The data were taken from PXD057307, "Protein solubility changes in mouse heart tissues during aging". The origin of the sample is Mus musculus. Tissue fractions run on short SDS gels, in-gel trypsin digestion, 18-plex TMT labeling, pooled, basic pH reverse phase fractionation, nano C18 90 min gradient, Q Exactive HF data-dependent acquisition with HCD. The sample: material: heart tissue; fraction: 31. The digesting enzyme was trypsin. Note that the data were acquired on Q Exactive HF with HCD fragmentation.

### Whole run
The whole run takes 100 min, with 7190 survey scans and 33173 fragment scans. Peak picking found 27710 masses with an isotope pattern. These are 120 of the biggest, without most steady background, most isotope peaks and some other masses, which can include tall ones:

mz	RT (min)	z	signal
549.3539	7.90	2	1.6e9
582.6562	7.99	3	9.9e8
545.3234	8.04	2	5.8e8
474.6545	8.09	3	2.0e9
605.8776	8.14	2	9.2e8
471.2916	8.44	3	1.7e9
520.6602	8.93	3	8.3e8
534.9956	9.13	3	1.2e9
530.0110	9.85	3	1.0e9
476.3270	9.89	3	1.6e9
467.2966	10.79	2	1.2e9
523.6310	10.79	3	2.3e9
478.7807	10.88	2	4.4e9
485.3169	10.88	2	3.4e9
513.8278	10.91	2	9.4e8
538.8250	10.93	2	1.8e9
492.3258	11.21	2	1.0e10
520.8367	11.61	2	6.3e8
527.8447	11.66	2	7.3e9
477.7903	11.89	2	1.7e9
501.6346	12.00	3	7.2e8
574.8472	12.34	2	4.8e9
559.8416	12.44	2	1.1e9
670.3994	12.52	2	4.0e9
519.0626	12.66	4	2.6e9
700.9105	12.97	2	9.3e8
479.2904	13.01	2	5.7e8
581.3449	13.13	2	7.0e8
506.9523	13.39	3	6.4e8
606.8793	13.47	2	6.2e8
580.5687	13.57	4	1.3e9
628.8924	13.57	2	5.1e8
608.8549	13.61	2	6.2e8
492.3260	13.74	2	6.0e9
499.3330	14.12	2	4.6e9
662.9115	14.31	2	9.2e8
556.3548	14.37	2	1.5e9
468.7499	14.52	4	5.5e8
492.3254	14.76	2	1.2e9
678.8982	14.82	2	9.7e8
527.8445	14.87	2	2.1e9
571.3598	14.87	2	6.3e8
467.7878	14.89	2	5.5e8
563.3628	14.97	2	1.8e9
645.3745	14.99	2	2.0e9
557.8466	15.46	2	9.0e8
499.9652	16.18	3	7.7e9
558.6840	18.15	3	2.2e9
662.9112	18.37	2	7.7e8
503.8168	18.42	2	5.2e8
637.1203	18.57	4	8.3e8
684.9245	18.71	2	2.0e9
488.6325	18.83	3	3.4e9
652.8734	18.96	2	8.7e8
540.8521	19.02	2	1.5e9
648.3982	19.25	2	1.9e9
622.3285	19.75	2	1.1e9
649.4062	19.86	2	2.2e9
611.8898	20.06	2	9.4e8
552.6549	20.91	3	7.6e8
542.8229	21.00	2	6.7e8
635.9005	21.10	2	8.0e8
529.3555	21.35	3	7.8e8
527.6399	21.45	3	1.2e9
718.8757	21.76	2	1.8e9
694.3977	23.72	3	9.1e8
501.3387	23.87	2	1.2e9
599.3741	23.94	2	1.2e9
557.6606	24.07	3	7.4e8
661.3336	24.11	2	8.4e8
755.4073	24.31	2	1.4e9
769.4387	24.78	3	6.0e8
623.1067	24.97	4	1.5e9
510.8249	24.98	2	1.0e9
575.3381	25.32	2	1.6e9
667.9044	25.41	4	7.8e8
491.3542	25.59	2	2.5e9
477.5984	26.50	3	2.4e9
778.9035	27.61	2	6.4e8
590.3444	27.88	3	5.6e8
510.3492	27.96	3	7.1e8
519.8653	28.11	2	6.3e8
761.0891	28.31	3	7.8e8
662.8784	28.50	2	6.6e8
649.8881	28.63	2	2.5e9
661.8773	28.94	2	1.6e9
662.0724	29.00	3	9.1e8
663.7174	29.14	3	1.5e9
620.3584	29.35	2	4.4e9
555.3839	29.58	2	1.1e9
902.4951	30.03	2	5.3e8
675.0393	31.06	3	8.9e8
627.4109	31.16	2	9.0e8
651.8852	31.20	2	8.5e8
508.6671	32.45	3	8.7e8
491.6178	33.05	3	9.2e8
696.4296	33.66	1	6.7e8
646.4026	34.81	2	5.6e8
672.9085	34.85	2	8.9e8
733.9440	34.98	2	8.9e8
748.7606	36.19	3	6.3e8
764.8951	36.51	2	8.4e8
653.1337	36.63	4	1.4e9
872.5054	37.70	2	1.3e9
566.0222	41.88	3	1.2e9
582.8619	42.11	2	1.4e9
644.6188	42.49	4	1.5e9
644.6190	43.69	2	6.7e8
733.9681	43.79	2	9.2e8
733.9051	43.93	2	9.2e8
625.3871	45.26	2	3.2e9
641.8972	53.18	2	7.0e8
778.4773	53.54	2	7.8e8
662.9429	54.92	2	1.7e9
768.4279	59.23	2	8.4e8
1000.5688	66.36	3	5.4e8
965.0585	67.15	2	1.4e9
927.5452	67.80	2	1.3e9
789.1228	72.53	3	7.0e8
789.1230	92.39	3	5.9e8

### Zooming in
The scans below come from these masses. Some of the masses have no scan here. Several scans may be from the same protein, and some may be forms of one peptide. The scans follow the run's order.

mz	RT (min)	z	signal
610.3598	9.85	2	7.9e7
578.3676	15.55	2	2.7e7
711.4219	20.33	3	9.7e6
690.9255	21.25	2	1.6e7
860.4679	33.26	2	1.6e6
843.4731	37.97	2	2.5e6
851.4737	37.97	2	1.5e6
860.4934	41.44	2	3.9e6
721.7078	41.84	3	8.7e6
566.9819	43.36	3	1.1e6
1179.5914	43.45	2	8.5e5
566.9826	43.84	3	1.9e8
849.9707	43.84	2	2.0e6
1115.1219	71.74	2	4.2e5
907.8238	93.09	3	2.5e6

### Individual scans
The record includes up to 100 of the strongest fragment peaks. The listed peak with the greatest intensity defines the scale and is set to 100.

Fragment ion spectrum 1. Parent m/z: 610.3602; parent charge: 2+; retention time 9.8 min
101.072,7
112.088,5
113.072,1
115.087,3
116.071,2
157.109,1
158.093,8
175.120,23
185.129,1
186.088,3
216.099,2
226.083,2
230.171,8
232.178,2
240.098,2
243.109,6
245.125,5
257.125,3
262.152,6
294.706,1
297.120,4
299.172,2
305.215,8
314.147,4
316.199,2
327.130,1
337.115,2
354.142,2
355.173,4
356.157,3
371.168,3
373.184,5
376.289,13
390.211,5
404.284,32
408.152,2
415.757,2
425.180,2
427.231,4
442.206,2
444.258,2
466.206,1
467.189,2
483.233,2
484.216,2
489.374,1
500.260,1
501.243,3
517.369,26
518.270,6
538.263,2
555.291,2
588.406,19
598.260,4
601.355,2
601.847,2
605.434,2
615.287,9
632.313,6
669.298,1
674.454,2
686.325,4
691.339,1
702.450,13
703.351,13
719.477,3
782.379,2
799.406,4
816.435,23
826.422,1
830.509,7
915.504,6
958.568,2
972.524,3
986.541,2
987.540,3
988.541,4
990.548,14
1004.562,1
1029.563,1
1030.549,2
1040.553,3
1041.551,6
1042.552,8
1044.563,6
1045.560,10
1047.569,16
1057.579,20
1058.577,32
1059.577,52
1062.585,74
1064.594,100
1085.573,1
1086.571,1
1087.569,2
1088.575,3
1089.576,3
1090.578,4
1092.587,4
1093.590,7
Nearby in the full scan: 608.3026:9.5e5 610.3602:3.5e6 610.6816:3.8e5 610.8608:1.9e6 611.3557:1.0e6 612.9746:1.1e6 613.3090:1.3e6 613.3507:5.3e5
Interpreted peaks: 175.120: y1 +R | 262.152: y2 +S | 390.211: y3 +Q | 518.270: y4 +Q | 632.313: y5 +N | 703.351: y6 +A | 816.435: y7 +I | 404.284: b1 +(tmtpro)-V | 517.369: b2 +I | 588.406: b3 +A | 702.450: b4 +N | 830.509: b5 +Q | 958.568: b6 +Q | 157.109: y1-H2O | 158.093: y1-NH3 | 245.125: y2-NH3 | 373.184: y3-NH3 | 500.260: y4-H2O | 501.243: y4-NH3 | 615.287: y5-NH3 | 686.325: y6-NH3 | 799.406: y7-NH3 | 376.289: a1 | 489.374: a2 | 674.454: a4 | 601.355: precursor-H2O(2+) | 601.847: precursor-NH3(2+) | 299.172: internal IAN | 314.147: internal ANQ | 371.168: internal NQQ | 427.231: internal IANQ | 442.206: internal ANQQ | 101.072: imm. Q | 112.088: imm. R-NH3 | 305.215: whole tag
Leading candidate: (tmtpro)-VIANQQSR
P(correct): 99%
Could also be: none in contention

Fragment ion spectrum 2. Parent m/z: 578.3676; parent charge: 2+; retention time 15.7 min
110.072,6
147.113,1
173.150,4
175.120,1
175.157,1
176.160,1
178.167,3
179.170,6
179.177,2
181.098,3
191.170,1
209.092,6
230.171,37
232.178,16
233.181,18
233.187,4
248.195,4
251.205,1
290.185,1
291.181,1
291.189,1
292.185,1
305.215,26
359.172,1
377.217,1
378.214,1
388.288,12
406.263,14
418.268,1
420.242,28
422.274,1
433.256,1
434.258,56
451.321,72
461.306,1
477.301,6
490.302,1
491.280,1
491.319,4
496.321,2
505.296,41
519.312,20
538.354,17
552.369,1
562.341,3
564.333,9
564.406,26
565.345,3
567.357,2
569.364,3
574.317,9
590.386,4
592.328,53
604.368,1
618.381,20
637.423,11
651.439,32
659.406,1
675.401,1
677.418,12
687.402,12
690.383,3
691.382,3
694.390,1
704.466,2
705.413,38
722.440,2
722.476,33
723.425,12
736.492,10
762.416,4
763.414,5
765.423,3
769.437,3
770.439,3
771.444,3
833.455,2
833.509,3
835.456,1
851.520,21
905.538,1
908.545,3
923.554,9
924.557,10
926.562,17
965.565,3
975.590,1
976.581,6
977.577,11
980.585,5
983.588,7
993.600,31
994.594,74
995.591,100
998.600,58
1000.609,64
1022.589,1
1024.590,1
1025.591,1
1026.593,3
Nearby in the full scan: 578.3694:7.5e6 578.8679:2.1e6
Interpreted peaks: 175.120: y1 +R | 538.354: y4 +ILH | 722.476: y6 +IA | 434.258: b1 +(tmtpro)-E | 618.381: b3 +IA | 406.263: a1 | 590.386: a3 | 569.364: precursor-H2O(2+) | 110.072: imm. H | 305.215: whole tag
Leading candidate: (tmtpro)-EIAILHR
P(correct): 30%
Could also be: (tmtpro)-EAIILHR [15%]

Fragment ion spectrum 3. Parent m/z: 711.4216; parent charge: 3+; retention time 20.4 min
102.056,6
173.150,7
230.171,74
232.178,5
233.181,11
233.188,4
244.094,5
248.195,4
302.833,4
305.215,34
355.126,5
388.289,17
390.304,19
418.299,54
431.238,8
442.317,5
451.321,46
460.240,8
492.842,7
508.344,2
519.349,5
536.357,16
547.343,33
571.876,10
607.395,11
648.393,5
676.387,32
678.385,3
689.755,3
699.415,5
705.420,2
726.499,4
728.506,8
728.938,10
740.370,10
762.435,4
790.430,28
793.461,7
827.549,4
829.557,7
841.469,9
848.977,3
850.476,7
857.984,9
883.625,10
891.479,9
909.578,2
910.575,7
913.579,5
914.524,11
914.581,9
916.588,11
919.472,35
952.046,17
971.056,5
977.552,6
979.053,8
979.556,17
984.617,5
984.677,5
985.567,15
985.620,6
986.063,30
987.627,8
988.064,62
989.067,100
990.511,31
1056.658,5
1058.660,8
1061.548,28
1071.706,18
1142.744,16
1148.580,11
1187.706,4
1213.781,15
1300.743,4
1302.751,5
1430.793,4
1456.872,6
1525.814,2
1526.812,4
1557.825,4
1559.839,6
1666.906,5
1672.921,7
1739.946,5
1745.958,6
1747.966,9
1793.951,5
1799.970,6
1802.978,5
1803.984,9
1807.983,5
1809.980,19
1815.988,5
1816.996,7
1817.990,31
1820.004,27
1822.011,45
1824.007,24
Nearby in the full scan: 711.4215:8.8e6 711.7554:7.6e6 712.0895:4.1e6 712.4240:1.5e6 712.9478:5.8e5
Interpreted peaks: 451.321: y1 +K(tmtpro) | 883.625: y2 +K(tmtpro) | 442.317: y2(2+) | 984.677: y3 +T | 492.842: y3(2+) | 1071.706: y4 +S | 536.357: y4(2+) | 1142.744: y5 +A | 571.876: y5(2+) | 1213.781: y6 +A | 607.395: y6(2+) | 1456.872: y8 +NE | 728.938: y8(2+) | 793.461: y9(2+) +E | 857.984: y10(2+) +E | 418.299: b1 +(tmtpro)-L | 547.343: b2 +E | 676.387: b3 +E | 790.430: b4 +N | 919.472: b5 +E | 990.511: b6 +A | 1061.548: b7 +A | 1148.580: b8 +S | 841.469: b10(2+) +TK(tmtpro) | 848.977: y10-H2O(2+) | 390.304: a1 | 519.349: a2 | 648.393: a3 | 762.435: a4 | 891.479: a5 | 705.420: precursor-H2O(3+) | 102.056: imm. E | 305.215: whole tag
Leading candidate: (tmtpro)-LEENEAASTK(tmtpro)K(tmtpro)
P(correct): 99%
Could also be: none in contention

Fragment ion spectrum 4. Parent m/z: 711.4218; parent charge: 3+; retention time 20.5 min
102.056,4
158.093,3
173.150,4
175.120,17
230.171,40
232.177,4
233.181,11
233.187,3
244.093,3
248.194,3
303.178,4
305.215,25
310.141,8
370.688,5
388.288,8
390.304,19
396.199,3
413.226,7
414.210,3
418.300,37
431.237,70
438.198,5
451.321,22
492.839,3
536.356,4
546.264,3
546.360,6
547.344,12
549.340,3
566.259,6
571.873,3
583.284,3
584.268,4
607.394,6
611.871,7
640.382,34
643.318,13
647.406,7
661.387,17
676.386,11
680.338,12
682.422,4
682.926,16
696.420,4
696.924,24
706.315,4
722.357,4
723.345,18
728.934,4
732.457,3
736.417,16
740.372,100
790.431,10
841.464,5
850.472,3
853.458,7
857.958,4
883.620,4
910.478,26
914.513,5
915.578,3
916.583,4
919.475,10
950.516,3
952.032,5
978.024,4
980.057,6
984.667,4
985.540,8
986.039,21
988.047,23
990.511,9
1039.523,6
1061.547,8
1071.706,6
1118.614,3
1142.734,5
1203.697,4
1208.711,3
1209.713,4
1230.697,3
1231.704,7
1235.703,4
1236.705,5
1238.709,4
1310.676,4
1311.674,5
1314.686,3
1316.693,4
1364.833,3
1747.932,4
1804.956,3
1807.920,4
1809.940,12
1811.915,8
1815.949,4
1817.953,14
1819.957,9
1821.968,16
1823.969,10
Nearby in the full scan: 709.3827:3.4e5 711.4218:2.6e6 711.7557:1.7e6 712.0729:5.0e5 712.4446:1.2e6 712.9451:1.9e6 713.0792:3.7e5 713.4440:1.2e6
The same precursor as scan 3 and at about the same time. Recurring here: scan 3's y3, y3(2+), y4, y4(2+), y5, y5(2+), y6(2+) and y8(2+).
Interpreted peaks: 451.321: y1 +K(tmtpro) | 883.620: y2 +K(tmtpro) | 984.667: y3 +T | 492.839: y3(2+) | 1071.706: y4 +S | 536.356: y4(2+) | 1142.734: y5 +A | 571.873: y5(2+) | 607.394: y6(2+) +A | 728.934: y8(2+) +NE | 418.300: b1 +(tmtpro)-L | 547.344: b2 +E | 676.386: b3 +E | 790.431: b4 +N | 919.475: b5 +E | 990.511: b6 +A | 1061.547: b7 +A | 841.464: b10(2+) +STK(tmtpro) | 390.304: a1 | 102.056: imm. E | 305.215: whole tag
Leading candidate: (tmtpro)-LEENEAASTK(tmtpro)K(tmtpro)
P(correct): 99%
Could also be: none in contention

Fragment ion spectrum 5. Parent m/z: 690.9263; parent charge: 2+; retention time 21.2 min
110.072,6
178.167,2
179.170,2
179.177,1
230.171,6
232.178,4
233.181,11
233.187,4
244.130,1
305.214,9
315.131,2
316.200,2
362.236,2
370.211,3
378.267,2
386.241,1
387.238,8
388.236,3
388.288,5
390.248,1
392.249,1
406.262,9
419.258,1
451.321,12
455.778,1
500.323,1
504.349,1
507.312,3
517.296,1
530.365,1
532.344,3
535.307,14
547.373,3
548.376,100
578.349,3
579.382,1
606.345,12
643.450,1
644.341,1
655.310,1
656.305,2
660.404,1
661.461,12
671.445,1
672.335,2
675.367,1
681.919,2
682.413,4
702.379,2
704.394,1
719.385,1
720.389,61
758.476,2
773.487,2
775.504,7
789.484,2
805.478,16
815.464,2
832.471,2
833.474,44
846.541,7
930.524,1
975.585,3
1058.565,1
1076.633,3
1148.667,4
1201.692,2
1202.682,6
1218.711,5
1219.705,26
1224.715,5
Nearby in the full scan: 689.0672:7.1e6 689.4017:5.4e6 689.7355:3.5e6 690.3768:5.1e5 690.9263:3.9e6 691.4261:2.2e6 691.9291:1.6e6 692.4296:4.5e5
Interpreted peaks: 451.321: y1 +K(tmtpro) | 548.376: y2 +P | 661.461: y3 +L | 775.504: y4 +N | 846.541: y5 +A | 975.585: y6 +E | 406.262: b1 +(tmtpro)-T | 535.307: b2 +E | 606.345: b3 +A | 720.389: b4 +N | 833.474: b5 +L | 930.524: b6 +P | 530.365: y2-H2O | 643.450: y3-H2O | 758.476: y4-NH3 | 517.296: b2-H2O | 702.379: b4-H2O | 815.464: b5-H2O | 378.267: a1 | 507.312: a2 | 578.349: a3 | 805.478: a5 | 681.919: precursor-H2O(2+) | 682.413: precursor-NH3(2+) | 315.131: internal EAN | 305.214: whole tag
Leading candidate: (tmtpro)-TEANLPK(tmtpro)
P(correct): 99%
Could also be: none in contention

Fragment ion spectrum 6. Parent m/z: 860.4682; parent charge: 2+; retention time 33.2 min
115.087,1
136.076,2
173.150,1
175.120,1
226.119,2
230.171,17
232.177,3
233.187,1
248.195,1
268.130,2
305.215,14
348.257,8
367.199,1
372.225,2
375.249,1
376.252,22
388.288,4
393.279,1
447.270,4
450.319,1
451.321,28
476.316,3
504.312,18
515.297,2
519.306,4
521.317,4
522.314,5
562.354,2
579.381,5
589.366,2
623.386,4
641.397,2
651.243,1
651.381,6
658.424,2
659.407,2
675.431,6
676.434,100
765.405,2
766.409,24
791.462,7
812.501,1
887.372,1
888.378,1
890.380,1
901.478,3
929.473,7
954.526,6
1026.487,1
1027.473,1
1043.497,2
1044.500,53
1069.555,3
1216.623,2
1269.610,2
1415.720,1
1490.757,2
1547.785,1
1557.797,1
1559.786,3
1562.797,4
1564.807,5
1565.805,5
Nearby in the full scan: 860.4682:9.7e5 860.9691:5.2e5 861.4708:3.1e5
Interpreted peaks: 451.321: y1 +K(tmtpro) | 579.381: y2 +Q | 676.434: y3 +P | 791.462: y4 +D | 954.526: y5 +Y | 1069.555: y6 +D | 1216.623: y7 +F | 376.252: b1 +(tmtpro)-A | 504.312: b2 +Q | 651.381: b3 +F | 766.409: b4 +D | 929.473: b5 +Y | 1044.500: b6 +D | 1269.610: b8 +PQ | 562.354: y2-NH3 | 658.424: y3-H2O | 659.407: y3-NH3 | 1026.487: b6-H2O | 1027.473: b6-NH3 | 348.257: a1 | 476.316: a2 | 623.386: a3 | 901.478: a5 | 226.119: internal PQ | 136.076: imm. Y | 305.215: whole tag
Leading candidate: (tmtpro)-AQFDYDPQK(tmtpro)
P(correct): 99%
Could also be: none in contention

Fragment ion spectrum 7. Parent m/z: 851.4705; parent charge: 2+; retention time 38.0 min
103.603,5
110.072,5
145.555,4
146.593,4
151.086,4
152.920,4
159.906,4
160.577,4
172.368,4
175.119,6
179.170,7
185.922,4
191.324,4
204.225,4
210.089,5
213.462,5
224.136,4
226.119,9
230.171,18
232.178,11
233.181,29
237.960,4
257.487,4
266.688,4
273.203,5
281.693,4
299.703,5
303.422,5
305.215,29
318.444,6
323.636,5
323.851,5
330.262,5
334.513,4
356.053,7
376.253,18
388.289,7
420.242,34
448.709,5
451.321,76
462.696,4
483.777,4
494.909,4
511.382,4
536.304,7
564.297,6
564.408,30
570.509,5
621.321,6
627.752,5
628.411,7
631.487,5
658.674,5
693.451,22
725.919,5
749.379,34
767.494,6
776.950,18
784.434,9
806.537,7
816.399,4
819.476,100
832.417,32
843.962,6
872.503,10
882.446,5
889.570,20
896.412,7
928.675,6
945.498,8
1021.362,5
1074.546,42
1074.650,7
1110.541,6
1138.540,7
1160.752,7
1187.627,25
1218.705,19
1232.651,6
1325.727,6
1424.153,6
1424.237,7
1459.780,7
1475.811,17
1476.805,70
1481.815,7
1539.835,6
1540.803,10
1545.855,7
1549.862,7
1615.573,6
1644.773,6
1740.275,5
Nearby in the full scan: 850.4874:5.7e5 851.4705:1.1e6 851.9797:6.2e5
Interpreted peaks: 451.321: y1 +K(tmtpro) | 564.408: y2 +I | 693.451: y3 +E | 806.537: y4 +L | 420.242: b1 +(tmtpro)-D | 564.297: b3 +GS | 621.321: b4 +G | 749.379: b5 +Q | 896.412: b6 +M(ox) | 1138.540: b8 +LE | 889.570: y5-CH4SO | 1074.650: y7-CH4SO | 1218.705: y9-CH4SO | 832.417: b6-CH4SO | 945.498: b7-CH4SO | 1074.546: b8-CH4SO | 1187.627: b9-CH4SO | 536.304: a3 | 1110.541: a8 | 819.476: precursor-CH4SO(2+) | 305.215: whole tag
Leading candidate: (tmtpro)-DGSGQM(ox)LEIK(tmtpro)
P(correct): 90%
Could also be: none in contention

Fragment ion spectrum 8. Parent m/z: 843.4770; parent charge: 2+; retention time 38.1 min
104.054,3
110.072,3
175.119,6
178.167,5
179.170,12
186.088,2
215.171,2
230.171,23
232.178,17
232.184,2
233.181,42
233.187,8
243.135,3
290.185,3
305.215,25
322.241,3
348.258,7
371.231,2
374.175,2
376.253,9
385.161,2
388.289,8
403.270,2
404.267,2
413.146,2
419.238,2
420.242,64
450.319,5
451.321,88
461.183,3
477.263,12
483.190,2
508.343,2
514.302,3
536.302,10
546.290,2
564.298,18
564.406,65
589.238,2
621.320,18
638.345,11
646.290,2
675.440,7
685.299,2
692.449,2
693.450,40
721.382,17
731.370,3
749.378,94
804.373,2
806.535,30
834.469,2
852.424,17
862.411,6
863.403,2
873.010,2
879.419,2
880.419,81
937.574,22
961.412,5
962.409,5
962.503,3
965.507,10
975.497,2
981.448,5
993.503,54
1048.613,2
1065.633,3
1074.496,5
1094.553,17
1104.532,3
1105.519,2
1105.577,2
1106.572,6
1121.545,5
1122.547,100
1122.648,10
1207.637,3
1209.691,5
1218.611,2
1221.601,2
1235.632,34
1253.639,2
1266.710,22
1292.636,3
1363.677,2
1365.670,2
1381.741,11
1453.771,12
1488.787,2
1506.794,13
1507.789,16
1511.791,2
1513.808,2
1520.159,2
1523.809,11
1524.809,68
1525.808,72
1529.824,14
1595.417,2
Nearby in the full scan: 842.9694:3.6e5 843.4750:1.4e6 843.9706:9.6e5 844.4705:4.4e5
Compared with scan 7, this peptide measures about 15.99 Da lighter. The peaks in common include scan 7's b1, b3, b4, b5, y1, y2, y3 and y4. Moved by the same mass: that scan's b6 to 880.419, b8 to 1122.547.
Interpreted peaks: 451.321: y1 +K(tmtpro) | 564.406: y2 +I | 693.450: y3 +E | 806.535: y4 +L | 937.574: y5 +M | 1065.633: y6 +Q | 1122.648: y7 +G | 1209.691: y8 +S | 1266.710: y9 +G | 420.242: b1 +(tmtpro)-D | 477.263: b2 +G | 564.298: b3 +S | 621.320: b4 +G | 749.378: b5 +Q | 880.419: b6 +M | 993.503: b7 +L | 1122.547: b8 +E | 1235.632: b9 +I | 675.440: y3-H2O | 1048.613: y6-NH3 | 546.290: b3-H2O | 731.370: b5-H2O | 862.411: b6-H2O | 975.497: b7-H2O | 1104.532: b8-H2O | 1105.519: b8-NH3 | 1218.611: b9-NH3 | 536.302: a3 | 721.382: a5 | 852.424: a6 | 965.507: a7 | 1094.553: a8 | 1207.637: a9 | 834.469: precursor-H2O(2+) | 186.088: internal GQ | 243.135: internal LE | 374.175: internal MLE | 104.054: imm. M | 305.215: whole tag
Leading candidate: (tmtpro)-DGSGQMLEIK(tmtpro)
P(correct): 99%
Could also be: none in contention

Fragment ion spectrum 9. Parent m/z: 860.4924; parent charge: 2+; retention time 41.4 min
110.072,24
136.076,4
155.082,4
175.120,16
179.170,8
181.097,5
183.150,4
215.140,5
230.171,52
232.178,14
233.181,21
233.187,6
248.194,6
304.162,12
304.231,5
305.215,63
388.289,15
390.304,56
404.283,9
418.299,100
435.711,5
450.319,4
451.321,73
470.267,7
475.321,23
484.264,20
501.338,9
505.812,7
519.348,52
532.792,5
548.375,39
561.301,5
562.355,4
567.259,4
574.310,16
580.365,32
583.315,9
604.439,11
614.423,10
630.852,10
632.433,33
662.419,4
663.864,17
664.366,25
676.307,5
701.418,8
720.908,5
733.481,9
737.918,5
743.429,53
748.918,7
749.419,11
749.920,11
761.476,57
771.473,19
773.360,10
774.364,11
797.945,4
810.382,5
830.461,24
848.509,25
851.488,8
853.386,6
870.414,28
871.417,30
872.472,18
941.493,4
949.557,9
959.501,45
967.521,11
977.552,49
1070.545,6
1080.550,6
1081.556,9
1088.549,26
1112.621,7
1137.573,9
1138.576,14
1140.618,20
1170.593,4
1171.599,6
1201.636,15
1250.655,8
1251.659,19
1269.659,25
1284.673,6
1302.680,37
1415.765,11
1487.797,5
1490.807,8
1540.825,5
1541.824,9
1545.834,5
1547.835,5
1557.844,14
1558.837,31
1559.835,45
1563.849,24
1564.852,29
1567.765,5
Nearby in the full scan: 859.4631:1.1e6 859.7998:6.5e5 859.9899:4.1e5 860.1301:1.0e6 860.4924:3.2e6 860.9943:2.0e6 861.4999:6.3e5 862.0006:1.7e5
Interpreted peaks: 451.321: y1 +K(tmtpro) | 580.365: y2 +E | 743.429: y3 +Y | 872.472: y4 +E | 959.501: y5 +S | 1088.549: y6 +E | 1201.636: y7 +L | 1302.680: y8 +T | 418.299: b1 +(tmtpro)-I | 519.348: b2 +T | 632.433: b3 +L | 761.476: b4 +E | 848.509: b5 +S | 977.552: b6 +E | 1140.618: b7 +Y | 1269.659: b8 +E | 562.355: y2-H2O | 941.493: y5-H2O | 1070.545: y6-H2O | 1284.673: y8-H2O | 501.338: b2-H2O | 614.423: b3-H2O | 1251.659: b8-H2O | 390.304: a1 | 604.439: a3 | 733.481: a4 | 949.557: a6 | 1112.621: a7 | 851.488: precursor-H2O(2+) | 215.140: internal TL | 136.076: imm. Y | 305.215: whole tag
Leading candidate: (tmtpro)-ITLESEYEK(tmtpro)
P(correct): 99%
Could also be: none in contention

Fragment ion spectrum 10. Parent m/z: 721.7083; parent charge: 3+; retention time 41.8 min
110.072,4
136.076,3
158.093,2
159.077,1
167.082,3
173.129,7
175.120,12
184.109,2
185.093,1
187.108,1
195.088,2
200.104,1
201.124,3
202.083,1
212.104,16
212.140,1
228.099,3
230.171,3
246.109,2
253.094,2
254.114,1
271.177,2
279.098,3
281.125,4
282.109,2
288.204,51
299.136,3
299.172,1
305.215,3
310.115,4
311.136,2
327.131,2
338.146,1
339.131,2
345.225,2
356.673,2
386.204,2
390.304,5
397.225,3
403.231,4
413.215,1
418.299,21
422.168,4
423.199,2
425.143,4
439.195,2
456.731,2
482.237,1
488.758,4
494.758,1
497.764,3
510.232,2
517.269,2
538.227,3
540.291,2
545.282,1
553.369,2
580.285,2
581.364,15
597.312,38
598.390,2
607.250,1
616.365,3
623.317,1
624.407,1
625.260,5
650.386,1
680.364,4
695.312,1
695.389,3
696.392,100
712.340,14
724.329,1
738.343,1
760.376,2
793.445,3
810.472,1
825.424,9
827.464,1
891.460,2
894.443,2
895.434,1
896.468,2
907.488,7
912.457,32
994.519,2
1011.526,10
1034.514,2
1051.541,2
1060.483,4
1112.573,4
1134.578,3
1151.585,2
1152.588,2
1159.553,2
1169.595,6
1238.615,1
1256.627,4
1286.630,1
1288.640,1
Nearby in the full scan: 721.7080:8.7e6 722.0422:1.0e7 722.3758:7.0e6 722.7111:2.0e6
Interpreted peaks: 175.120: y1 +R | 288.204: y2 +I | 403.231: y3 +D | 540.291: y4 +H | 597.312: y5 +G | 712.340: y6 +D | 356.673: y6(2+) | 825.424: y7 +L | 413.215: y7(2+) | 912.457: y8 +S | 456.731: y8(2+) | 1011.526: y9 +V | 1112.573: y10 +T | 1169.595: y11 +G | 1256.627: y12 +S | 418.299: b1 +(tmtpro)-L | 581.364: b2 +Y | 696.392: b3 +D | 793.445: b4 +P | 907.488: b5 +N | 994.519: b6 +S | 1051.541: b7 +G | 1152.588: b8 +T | 158.093: y1-NH3 | 271.177: y2-NH3 | 386.204: y3-NH3 | 580.285: y5-NH3 | 695.312: y6-NH3 | 894.443: y8-H2O | 895.434: y8-NH3 | 1151.585: y11-H2O | 1238.615: y12-H2O | 1034.514: b7-NH3 | 1134.578: b8-H2O | 390.304: a1 | 553.369: a2 | 159.077: internal GT | 173.129: internal TV-CO | 184.109: internal PN-CO | 187.108: internal VS | 195.088: internal GH | 201.124: internal TV | 202.083: internal NS | 212.104: internal PN | 228.099: internal SGT-H2O | 246.109: internal SGT | 253.094: internal HD | 279.098: internal YD | 281.125: internal PNS-H2O | 299.136: internal PNS | 310.115: internal DGH | 327.131: internal DPN | 423.199: internal LDGH | 425.143: internal DGHD | 110.072: imm. H | 136.076: imm. Y | 305.215: whole tag
Leading candidate: (tmtpro)-LYDPNSGTVSLDGHDIR
P(correct): 99%
Could also be: none in contention

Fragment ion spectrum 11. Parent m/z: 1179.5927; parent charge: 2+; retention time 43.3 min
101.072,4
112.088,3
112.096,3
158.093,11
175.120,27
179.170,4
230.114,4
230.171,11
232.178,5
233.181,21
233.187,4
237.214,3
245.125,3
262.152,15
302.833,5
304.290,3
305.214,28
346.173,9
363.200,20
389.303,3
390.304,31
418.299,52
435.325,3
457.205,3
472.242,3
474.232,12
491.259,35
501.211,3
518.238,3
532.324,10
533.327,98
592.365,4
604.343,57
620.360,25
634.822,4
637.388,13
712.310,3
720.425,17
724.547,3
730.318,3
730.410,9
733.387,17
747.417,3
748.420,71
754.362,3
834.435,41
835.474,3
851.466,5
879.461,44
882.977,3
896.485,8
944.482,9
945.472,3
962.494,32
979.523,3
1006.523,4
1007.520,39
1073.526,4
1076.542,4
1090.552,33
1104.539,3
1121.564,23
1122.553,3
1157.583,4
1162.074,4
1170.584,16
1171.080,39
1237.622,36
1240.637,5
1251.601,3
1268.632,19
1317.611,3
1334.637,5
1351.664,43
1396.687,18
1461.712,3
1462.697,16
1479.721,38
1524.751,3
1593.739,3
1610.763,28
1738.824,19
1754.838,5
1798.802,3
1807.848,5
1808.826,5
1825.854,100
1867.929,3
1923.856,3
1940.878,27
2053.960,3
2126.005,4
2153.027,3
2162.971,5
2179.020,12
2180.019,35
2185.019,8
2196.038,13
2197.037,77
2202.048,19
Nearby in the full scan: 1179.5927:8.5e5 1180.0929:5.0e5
Interpreted peaks: 175.120: y1 +R | 262.152: y2 +S | 363.200: y3 +T | 491.259: y4 +Q | 604.343: y5 +I | 733.387: y6 +E | 834.435: y7 +T | 962.494: y8 +Q | 1090.552: y9 +Q | 1237.622: y10 +F | 1351.664: y11 +N | 1479.721: y12 +Q | 1610.763: y13 +M | 1738.824: y14 +Q | 1825.854: y15 +S | 1940.878: y16 +D | 418.299: b1 +(tmtpro)-L | 533.327: b2 +D | 620.360: b3 +S | 748.420: b4 +Q | 879.461: b5 +M | 1007.520: b6 +Q | 1121.564: b7 +N | 1268.632: b8 +F | 1396.687: b9 +Q | 1524.751: b10 +Q | 1754.838: b12 +TE | 1867.929: b13 +I | 158.093: y1-NH3 | 245.125: y2-NH3 | 346.173: y3-NH3 | 474.232: y4-NH3 | 944.482: y8-H2O | 945.472: y8-NH3 | 1073.526: y9-NH3 | 1334.637: y11-NH3 | 1461.712: y12-H2O | 1462.697: y12-NH3 | 1593.739: y13-NH3 | 1807.848: y15-H2O | 1808.826: y15-NH3 | 1923.856: y16-NH3 | 730.410: b4-H2O | 1104.539: b7-NH3 | 1251.601: b8-NH3 | 390.304: a1 | 592.365: a3 | 720.425: a4 | 851.466: a5 | 979.523: a6 | 1240.637: a8 | 1170.584: precursor-H2O(2+) | 1171.080: precursor-NH3(2+) | 230.114: internal QT | 472.242: internal QTEI | 518.238: internal QNFQ | 101.072: imm. Q | 112.088: imm. R-NH3 | 305.214: whole tag
Leading candidate: (tmtpro)-LDSQMQNFQQTEIQTSR
P(correct): 99%
Could also be: none in contention

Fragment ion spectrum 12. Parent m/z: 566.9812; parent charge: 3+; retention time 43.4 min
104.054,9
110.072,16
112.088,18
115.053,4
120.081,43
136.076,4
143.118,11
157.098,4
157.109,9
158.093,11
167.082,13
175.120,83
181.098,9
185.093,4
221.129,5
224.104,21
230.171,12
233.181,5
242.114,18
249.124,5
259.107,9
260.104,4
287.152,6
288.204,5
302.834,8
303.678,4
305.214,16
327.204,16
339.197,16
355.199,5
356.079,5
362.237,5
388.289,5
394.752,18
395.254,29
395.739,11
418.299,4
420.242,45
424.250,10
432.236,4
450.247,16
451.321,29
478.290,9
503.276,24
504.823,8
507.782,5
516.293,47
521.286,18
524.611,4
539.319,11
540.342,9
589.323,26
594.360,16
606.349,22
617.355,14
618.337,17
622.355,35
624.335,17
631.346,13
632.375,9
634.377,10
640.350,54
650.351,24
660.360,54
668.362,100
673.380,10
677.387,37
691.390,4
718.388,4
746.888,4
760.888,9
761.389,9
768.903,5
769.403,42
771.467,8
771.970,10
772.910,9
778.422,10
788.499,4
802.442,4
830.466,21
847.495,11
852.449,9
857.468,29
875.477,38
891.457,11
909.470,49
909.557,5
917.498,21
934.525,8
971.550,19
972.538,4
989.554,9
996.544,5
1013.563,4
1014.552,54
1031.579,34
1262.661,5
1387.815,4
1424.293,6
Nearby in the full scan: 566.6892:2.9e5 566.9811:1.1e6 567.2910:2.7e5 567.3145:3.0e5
Interpreted peaks: 175.120: y1 +R | 478.290: y3 +FR | 606.349: y5 +GA | 303.678: y5(2+) | 677.387: y6 +A | 339.197: y6(2+) | 395.739: y7(2+) +I | 847.495: y8 +G | 424.250: y8(2+) | 934.525: y9 +S | 1031.579: y10 +P | 516.293: y10(2+) | 640.350: y12(2+) +FT | 420.242: b1 +(tmtpro)-D | 668.362: b3 +FT | 852.449: b5 +PS | 909.470: b6 +G | 157.109: y1-H2O | 158.093: y1-NH3 | 589.323: y5-NH3 | 660.360: y6-NH3 | 830.466: y8-NH3 | 917.498: y9-NH3 | 1013.563: y10-H2O | 1014.552: y10-NH3 | 507.782: y10-NH3(2+) | 1262.661: y12-NH3 | 631.346: y12-H2O(2+) | 650.351: b3-H2O | 891.457: b6-H2O | 539.319: a2 | 157.098: internal PS-CO | 167.082: internal PS-H2O | 185.093: internal PS | 221.129: internal FT-CO | 224.104: internal PSG-H2O | 242.114: internal PSG | 249.124: internal FT | 355.199: internal PSGI | 432.236: internal GAFR | 112.088: imm. R-NH3 | 120.081: imm. F | 305.214: whole tag
Leading candidate: (tmtpro)-DFTPSGIAGAFRR
P(correct): 95%
Could also be: none in contention

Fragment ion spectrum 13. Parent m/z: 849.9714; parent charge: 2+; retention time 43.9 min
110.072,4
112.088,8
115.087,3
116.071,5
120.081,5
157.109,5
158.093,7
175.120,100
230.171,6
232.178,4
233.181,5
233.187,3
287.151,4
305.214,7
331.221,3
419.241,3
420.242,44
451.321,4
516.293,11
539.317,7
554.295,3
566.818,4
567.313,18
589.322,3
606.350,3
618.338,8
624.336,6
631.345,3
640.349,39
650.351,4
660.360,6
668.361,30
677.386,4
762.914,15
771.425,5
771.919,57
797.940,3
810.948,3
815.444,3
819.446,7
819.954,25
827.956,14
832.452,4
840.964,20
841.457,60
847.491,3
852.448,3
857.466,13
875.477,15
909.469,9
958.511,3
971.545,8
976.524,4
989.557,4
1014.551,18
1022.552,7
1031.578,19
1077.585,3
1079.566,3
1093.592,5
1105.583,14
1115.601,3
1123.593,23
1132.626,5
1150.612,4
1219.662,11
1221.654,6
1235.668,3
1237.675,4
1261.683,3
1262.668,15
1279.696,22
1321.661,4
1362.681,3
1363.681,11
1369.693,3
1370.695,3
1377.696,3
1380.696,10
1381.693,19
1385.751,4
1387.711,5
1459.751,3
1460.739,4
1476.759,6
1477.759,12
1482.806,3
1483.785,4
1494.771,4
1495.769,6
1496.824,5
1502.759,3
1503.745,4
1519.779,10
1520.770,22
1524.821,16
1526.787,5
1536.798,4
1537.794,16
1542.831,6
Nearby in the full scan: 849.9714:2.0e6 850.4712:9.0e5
The same neutral mass as scan 12, in a different charge state. Shared peaks include scan 12's b6, y1, y5, y6, y8, y10, y10(2+) and y12(2+).
Interpreted peaks: 175.120: y1 +R | 331.221: y2 +R | 606.350: y5 +GAF | 677.386: y6 +A | 847.491: y8 +GI | 1031.578: y10 +PS | 516.293: y10(2+) | 1132.626: y11 +T | 566.818: y11(2+) | 1279.696: y12 +F | 640.349: y12(2+) | 420.242: b1 +(tmtpro)-D | 567.313: b2 +F | 668.361: b3 +T | 852.448: b5 +PS | 909.469: b6 +G | 1022.552: b7 +I | 1093.592: b8 +A | 1150.612: b9 +G | 1221.654: b10 +A | 1524.821: b12 +FR | 762.914: b12(2+) | 157.109: y1-H2O | 158.093: y1-NH3 | 589.322: y5-NH3 | 660.360: y6-NH3 | 1014.551: y10-NH3 | 1115.601: y11-NH3 | 1261.683: y12-H2O | 1262.668: y12-NH3 | 631.345: y12-H2O(2+) | 650.351: b3-H2O | 539.317: a2 | 1496.824: a12 | 840.964: precursor-H2O(2+) | 841.457: precursor-NH3(2+) | 112.088: imm. R-NH3 | 120.081: imm. F | 305.214: whole tag
Leading candidate: (tmtpro)-DFTPSGIAGAFRR
P(correct): 99%
Could also be: none in contention

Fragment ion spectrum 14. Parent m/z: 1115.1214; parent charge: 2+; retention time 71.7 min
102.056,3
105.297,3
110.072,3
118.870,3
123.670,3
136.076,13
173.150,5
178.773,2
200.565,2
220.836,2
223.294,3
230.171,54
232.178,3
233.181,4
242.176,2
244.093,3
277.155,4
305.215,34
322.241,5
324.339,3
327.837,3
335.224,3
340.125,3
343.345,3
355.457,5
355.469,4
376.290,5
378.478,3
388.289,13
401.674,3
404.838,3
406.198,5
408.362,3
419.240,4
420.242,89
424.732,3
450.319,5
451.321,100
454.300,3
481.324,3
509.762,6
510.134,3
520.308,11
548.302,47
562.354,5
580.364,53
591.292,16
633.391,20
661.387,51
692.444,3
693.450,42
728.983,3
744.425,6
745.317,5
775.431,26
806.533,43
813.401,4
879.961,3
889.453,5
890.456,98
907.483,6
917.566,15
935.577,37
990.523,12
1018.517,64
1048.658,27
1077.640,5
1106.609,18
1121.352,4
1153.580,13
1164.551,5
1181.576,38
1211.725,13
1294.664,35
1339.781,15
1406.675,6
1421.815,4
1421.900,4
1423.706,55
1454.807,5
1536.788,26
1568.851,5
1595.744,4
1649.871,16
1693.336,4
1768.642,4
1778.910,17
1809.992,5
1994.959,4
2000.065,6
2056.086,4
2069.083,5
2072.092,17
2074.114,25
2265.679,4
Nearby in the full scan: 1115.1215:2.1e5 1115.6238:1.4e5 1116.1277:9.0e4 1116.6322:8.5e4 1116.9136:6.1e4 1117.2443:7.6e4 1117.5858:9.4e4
Interpreted peaks: 451.321: y1 +K(tmtpro) | 580.364: y2 +E | 693.450: y3 +L | 806.533: y4 +L | 935.577: y5 +E | 1048.658: y6 +L | 1211.725: y7 +Y | 1339.781: y8 +Q | 1454.807: y9 +D | 1568.851: y10 +N | 1809.992: y12 +QL | 420.242: b1 +(tmtpro)-D | 548.302: b2 +Q | 661.387: b3 +L | 775.431: b4 +N | 890.456: b5 +D | 1018.517: b6 +Q | 1181.576: b7 +Y | 1294.664: b8 +L | 1423.706: b9 +E | 1536.788: b10 +L | 1649.871: b11 +L | 1778.910: b12 +E | 562.354: y2-H2O | 917.566: y5-H2O | 1164.551: b7-NH3 | 1406.675: b9-NH3 | 520.308: a2 | 633.391: a3 | 990.523: a6 | 1153.580: a7 | 1106.609: precursor-NH3(2+) | 244.093: internal DQ | 277.155: internal YL | 406.198: internal YLE | 102.056: imm. E | 136.076: imm. Y | 305.215: whole tag
Leading candidate: (tmtpro)-DQLNDQYLELLEK(tmtpro)
P(correct): 99%
Could also be: none in contention

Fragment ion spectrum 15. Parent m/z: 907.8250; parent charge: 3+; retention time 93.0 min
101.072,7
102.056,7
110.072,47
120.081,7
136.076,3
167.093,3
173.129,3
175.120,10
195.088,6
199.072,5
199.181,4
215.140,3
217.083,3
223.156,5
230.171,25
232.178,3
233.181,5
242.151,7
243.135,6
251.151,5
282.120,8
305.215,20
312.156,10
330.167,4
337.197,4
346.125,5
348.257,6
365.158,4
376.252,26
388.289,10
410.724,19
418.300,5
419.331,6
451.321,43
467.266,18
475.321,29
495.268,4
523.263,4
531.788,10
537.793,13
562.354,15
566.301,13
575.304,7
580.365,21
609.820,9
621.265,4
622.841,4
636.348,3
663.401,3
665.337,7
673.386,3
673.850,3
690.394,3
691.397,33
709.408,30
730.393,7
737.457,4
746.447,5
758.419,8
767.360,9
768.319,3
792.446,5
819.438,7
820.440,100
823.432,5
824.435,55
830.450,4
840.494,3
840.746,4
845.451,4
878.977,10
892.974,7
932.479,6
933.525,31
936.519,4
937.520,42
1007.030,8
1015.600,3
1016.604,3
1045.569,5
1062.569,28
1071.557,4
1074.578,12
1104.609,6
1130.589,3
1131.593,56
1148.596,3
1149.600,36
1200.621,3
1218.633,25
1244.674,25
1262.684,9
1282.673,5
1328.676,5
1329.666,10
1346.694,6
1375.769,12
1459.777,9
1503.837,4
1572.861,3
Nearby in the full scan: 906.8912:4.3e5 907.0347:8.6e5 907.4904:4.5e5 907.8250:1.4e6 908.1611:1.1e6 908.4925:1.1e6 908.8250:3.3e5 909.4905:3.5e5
Interpreted peaks: 451.321: y1 +K(tmtpro) | 580.365: y2 +E | 709.408: y3 +E | 824.435: y4 +D | 937.520: y5 +L | 1074.578: y6 +H | 537.793: y6(2+) | 1131.593: y7 +G | 566.301: y7(2+) | 1218.633: y8 +S | 609.820: y8(2+) | 1346.694: y9 +Q | 673.850: y9(2+) | 1459.777: y10 +L | 730.393: y10(2+) | 1572.861: y11 +I | 830.450: y12(2+) +S | 376.252: b1 +(tmtpro)-A | 475.321: b2 +V | 562.354: b3 +S | 691.397: b4 +E | 820.440: b5 +E | 933.525: b6 +I | 1062.569: b7 +E | 1149.600: b8 +S | 1262.684: b9 +I | 1375.769: b10 +L | 1503.837: b11 +Q | 892.974: b14(2+) +SGH | 1007.030: b16(2+) +LD | 1071.557: b17(2+) +E | 1200.621: y8-H2O | 1328.676: y9-H2O | 1329.666: y9-NH3 | 665.337: y9-NH3(2+) | 673.386: b4-H2O | 1244.674: b9-H2O | 348.257: a1 | 663.401: a4 | 792.446: a5 | 167.093: internal GH-CO | 195.088: internal GH | 199.072: internal SE-H2O | 215.140: internal EI-CO | 217.083: internal SE | 223.156: internal HL-CO | 242.151: internal LQ | 243.135: internal EI | 251.151: internal HL | 282.120: internal SGH | 312.156: internal IES-H2O | 330.167: internal IES | 346.125: internal SEE | 101.072: imm. Q | 102.056: imm. E | 110.072: imm. H | 305.215: whole tag
Leading candidate: (tmtpro)-AVSEEIESILQSGHLDEEK(tmtpro)
P(correct): 99%
Could also be: none in contention

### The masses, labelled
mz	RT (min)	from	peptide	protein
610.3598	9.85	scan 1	(tmtpro)-VIANQQSR	Mpp1
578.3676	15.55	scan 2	(tmtpro)-EIAILHR (only a guess)	Ccdc93, if the peptide is right
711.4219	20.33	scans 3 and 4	(tmtpro)-LEENEAASTK(tmtpro)K(tmtpro)	Uba2
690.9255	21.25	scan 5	(tmtpro)-TEANLPK(tmtpro)	Xirp2
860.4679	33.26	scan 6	(tmtpro)-AQFDYDPQK(tmtpro)	Mpp1
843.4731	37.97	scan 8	(tmtpro)-DGSGQMLEIK(tmtpro)	Xirp2
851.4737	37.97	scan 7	(tmtpro)-DGSGQM(ox)LEIK(tmtpro)	Xirp2
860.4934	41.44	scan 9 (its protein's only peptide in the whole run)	(tmtpro)-ITLESEYEK(tmtpro)	Cox16 (rests on one peptide)
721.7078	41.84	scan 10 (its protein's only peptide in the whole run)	(tmtpro)-LYDPNSGTVSLDGHDIR	Abcb10 (rests on one peptide)
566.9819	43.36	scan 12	(tmtpro)-DFTPSGIAGAFRR	Atp5mf
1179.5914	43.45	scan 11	(tmtpro)-LDSQMQNFQQTEIQTSR	Xirp2
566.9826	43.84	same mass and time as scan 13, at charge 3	(tmtpro)-DFTPSGIAGAFRR	Atp5mf
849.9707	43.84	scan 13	(tmtpro)-DFTPSGIAGAFRR	Atp5mf
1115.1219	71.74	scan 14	(tmtpro)-DQLNDQYLELLEK(tmtpro)	Ccdc93
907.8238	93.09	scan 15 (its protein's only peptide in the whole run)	(tmtpro)-AVSEEIESILQSGHLDEEK(tmtpro)	Scrn3 (rests on one peptide)

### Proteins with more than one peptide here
- Scans 1 and 6: 2 peptides of 55 kDa erythrocyte membrane protein (Mpp1, P70290). These scans cover residues 148-155 and 165-173 of its 466 residues.
- Scans 5, 7, 8 and 11: 3 peptides of Xin actin-binding repeat-containing protein 2 (Xirp2, Q4U4S6). These scans cover residues 517-526, 1785-1791 and 2602-2618 of its 3784 residues.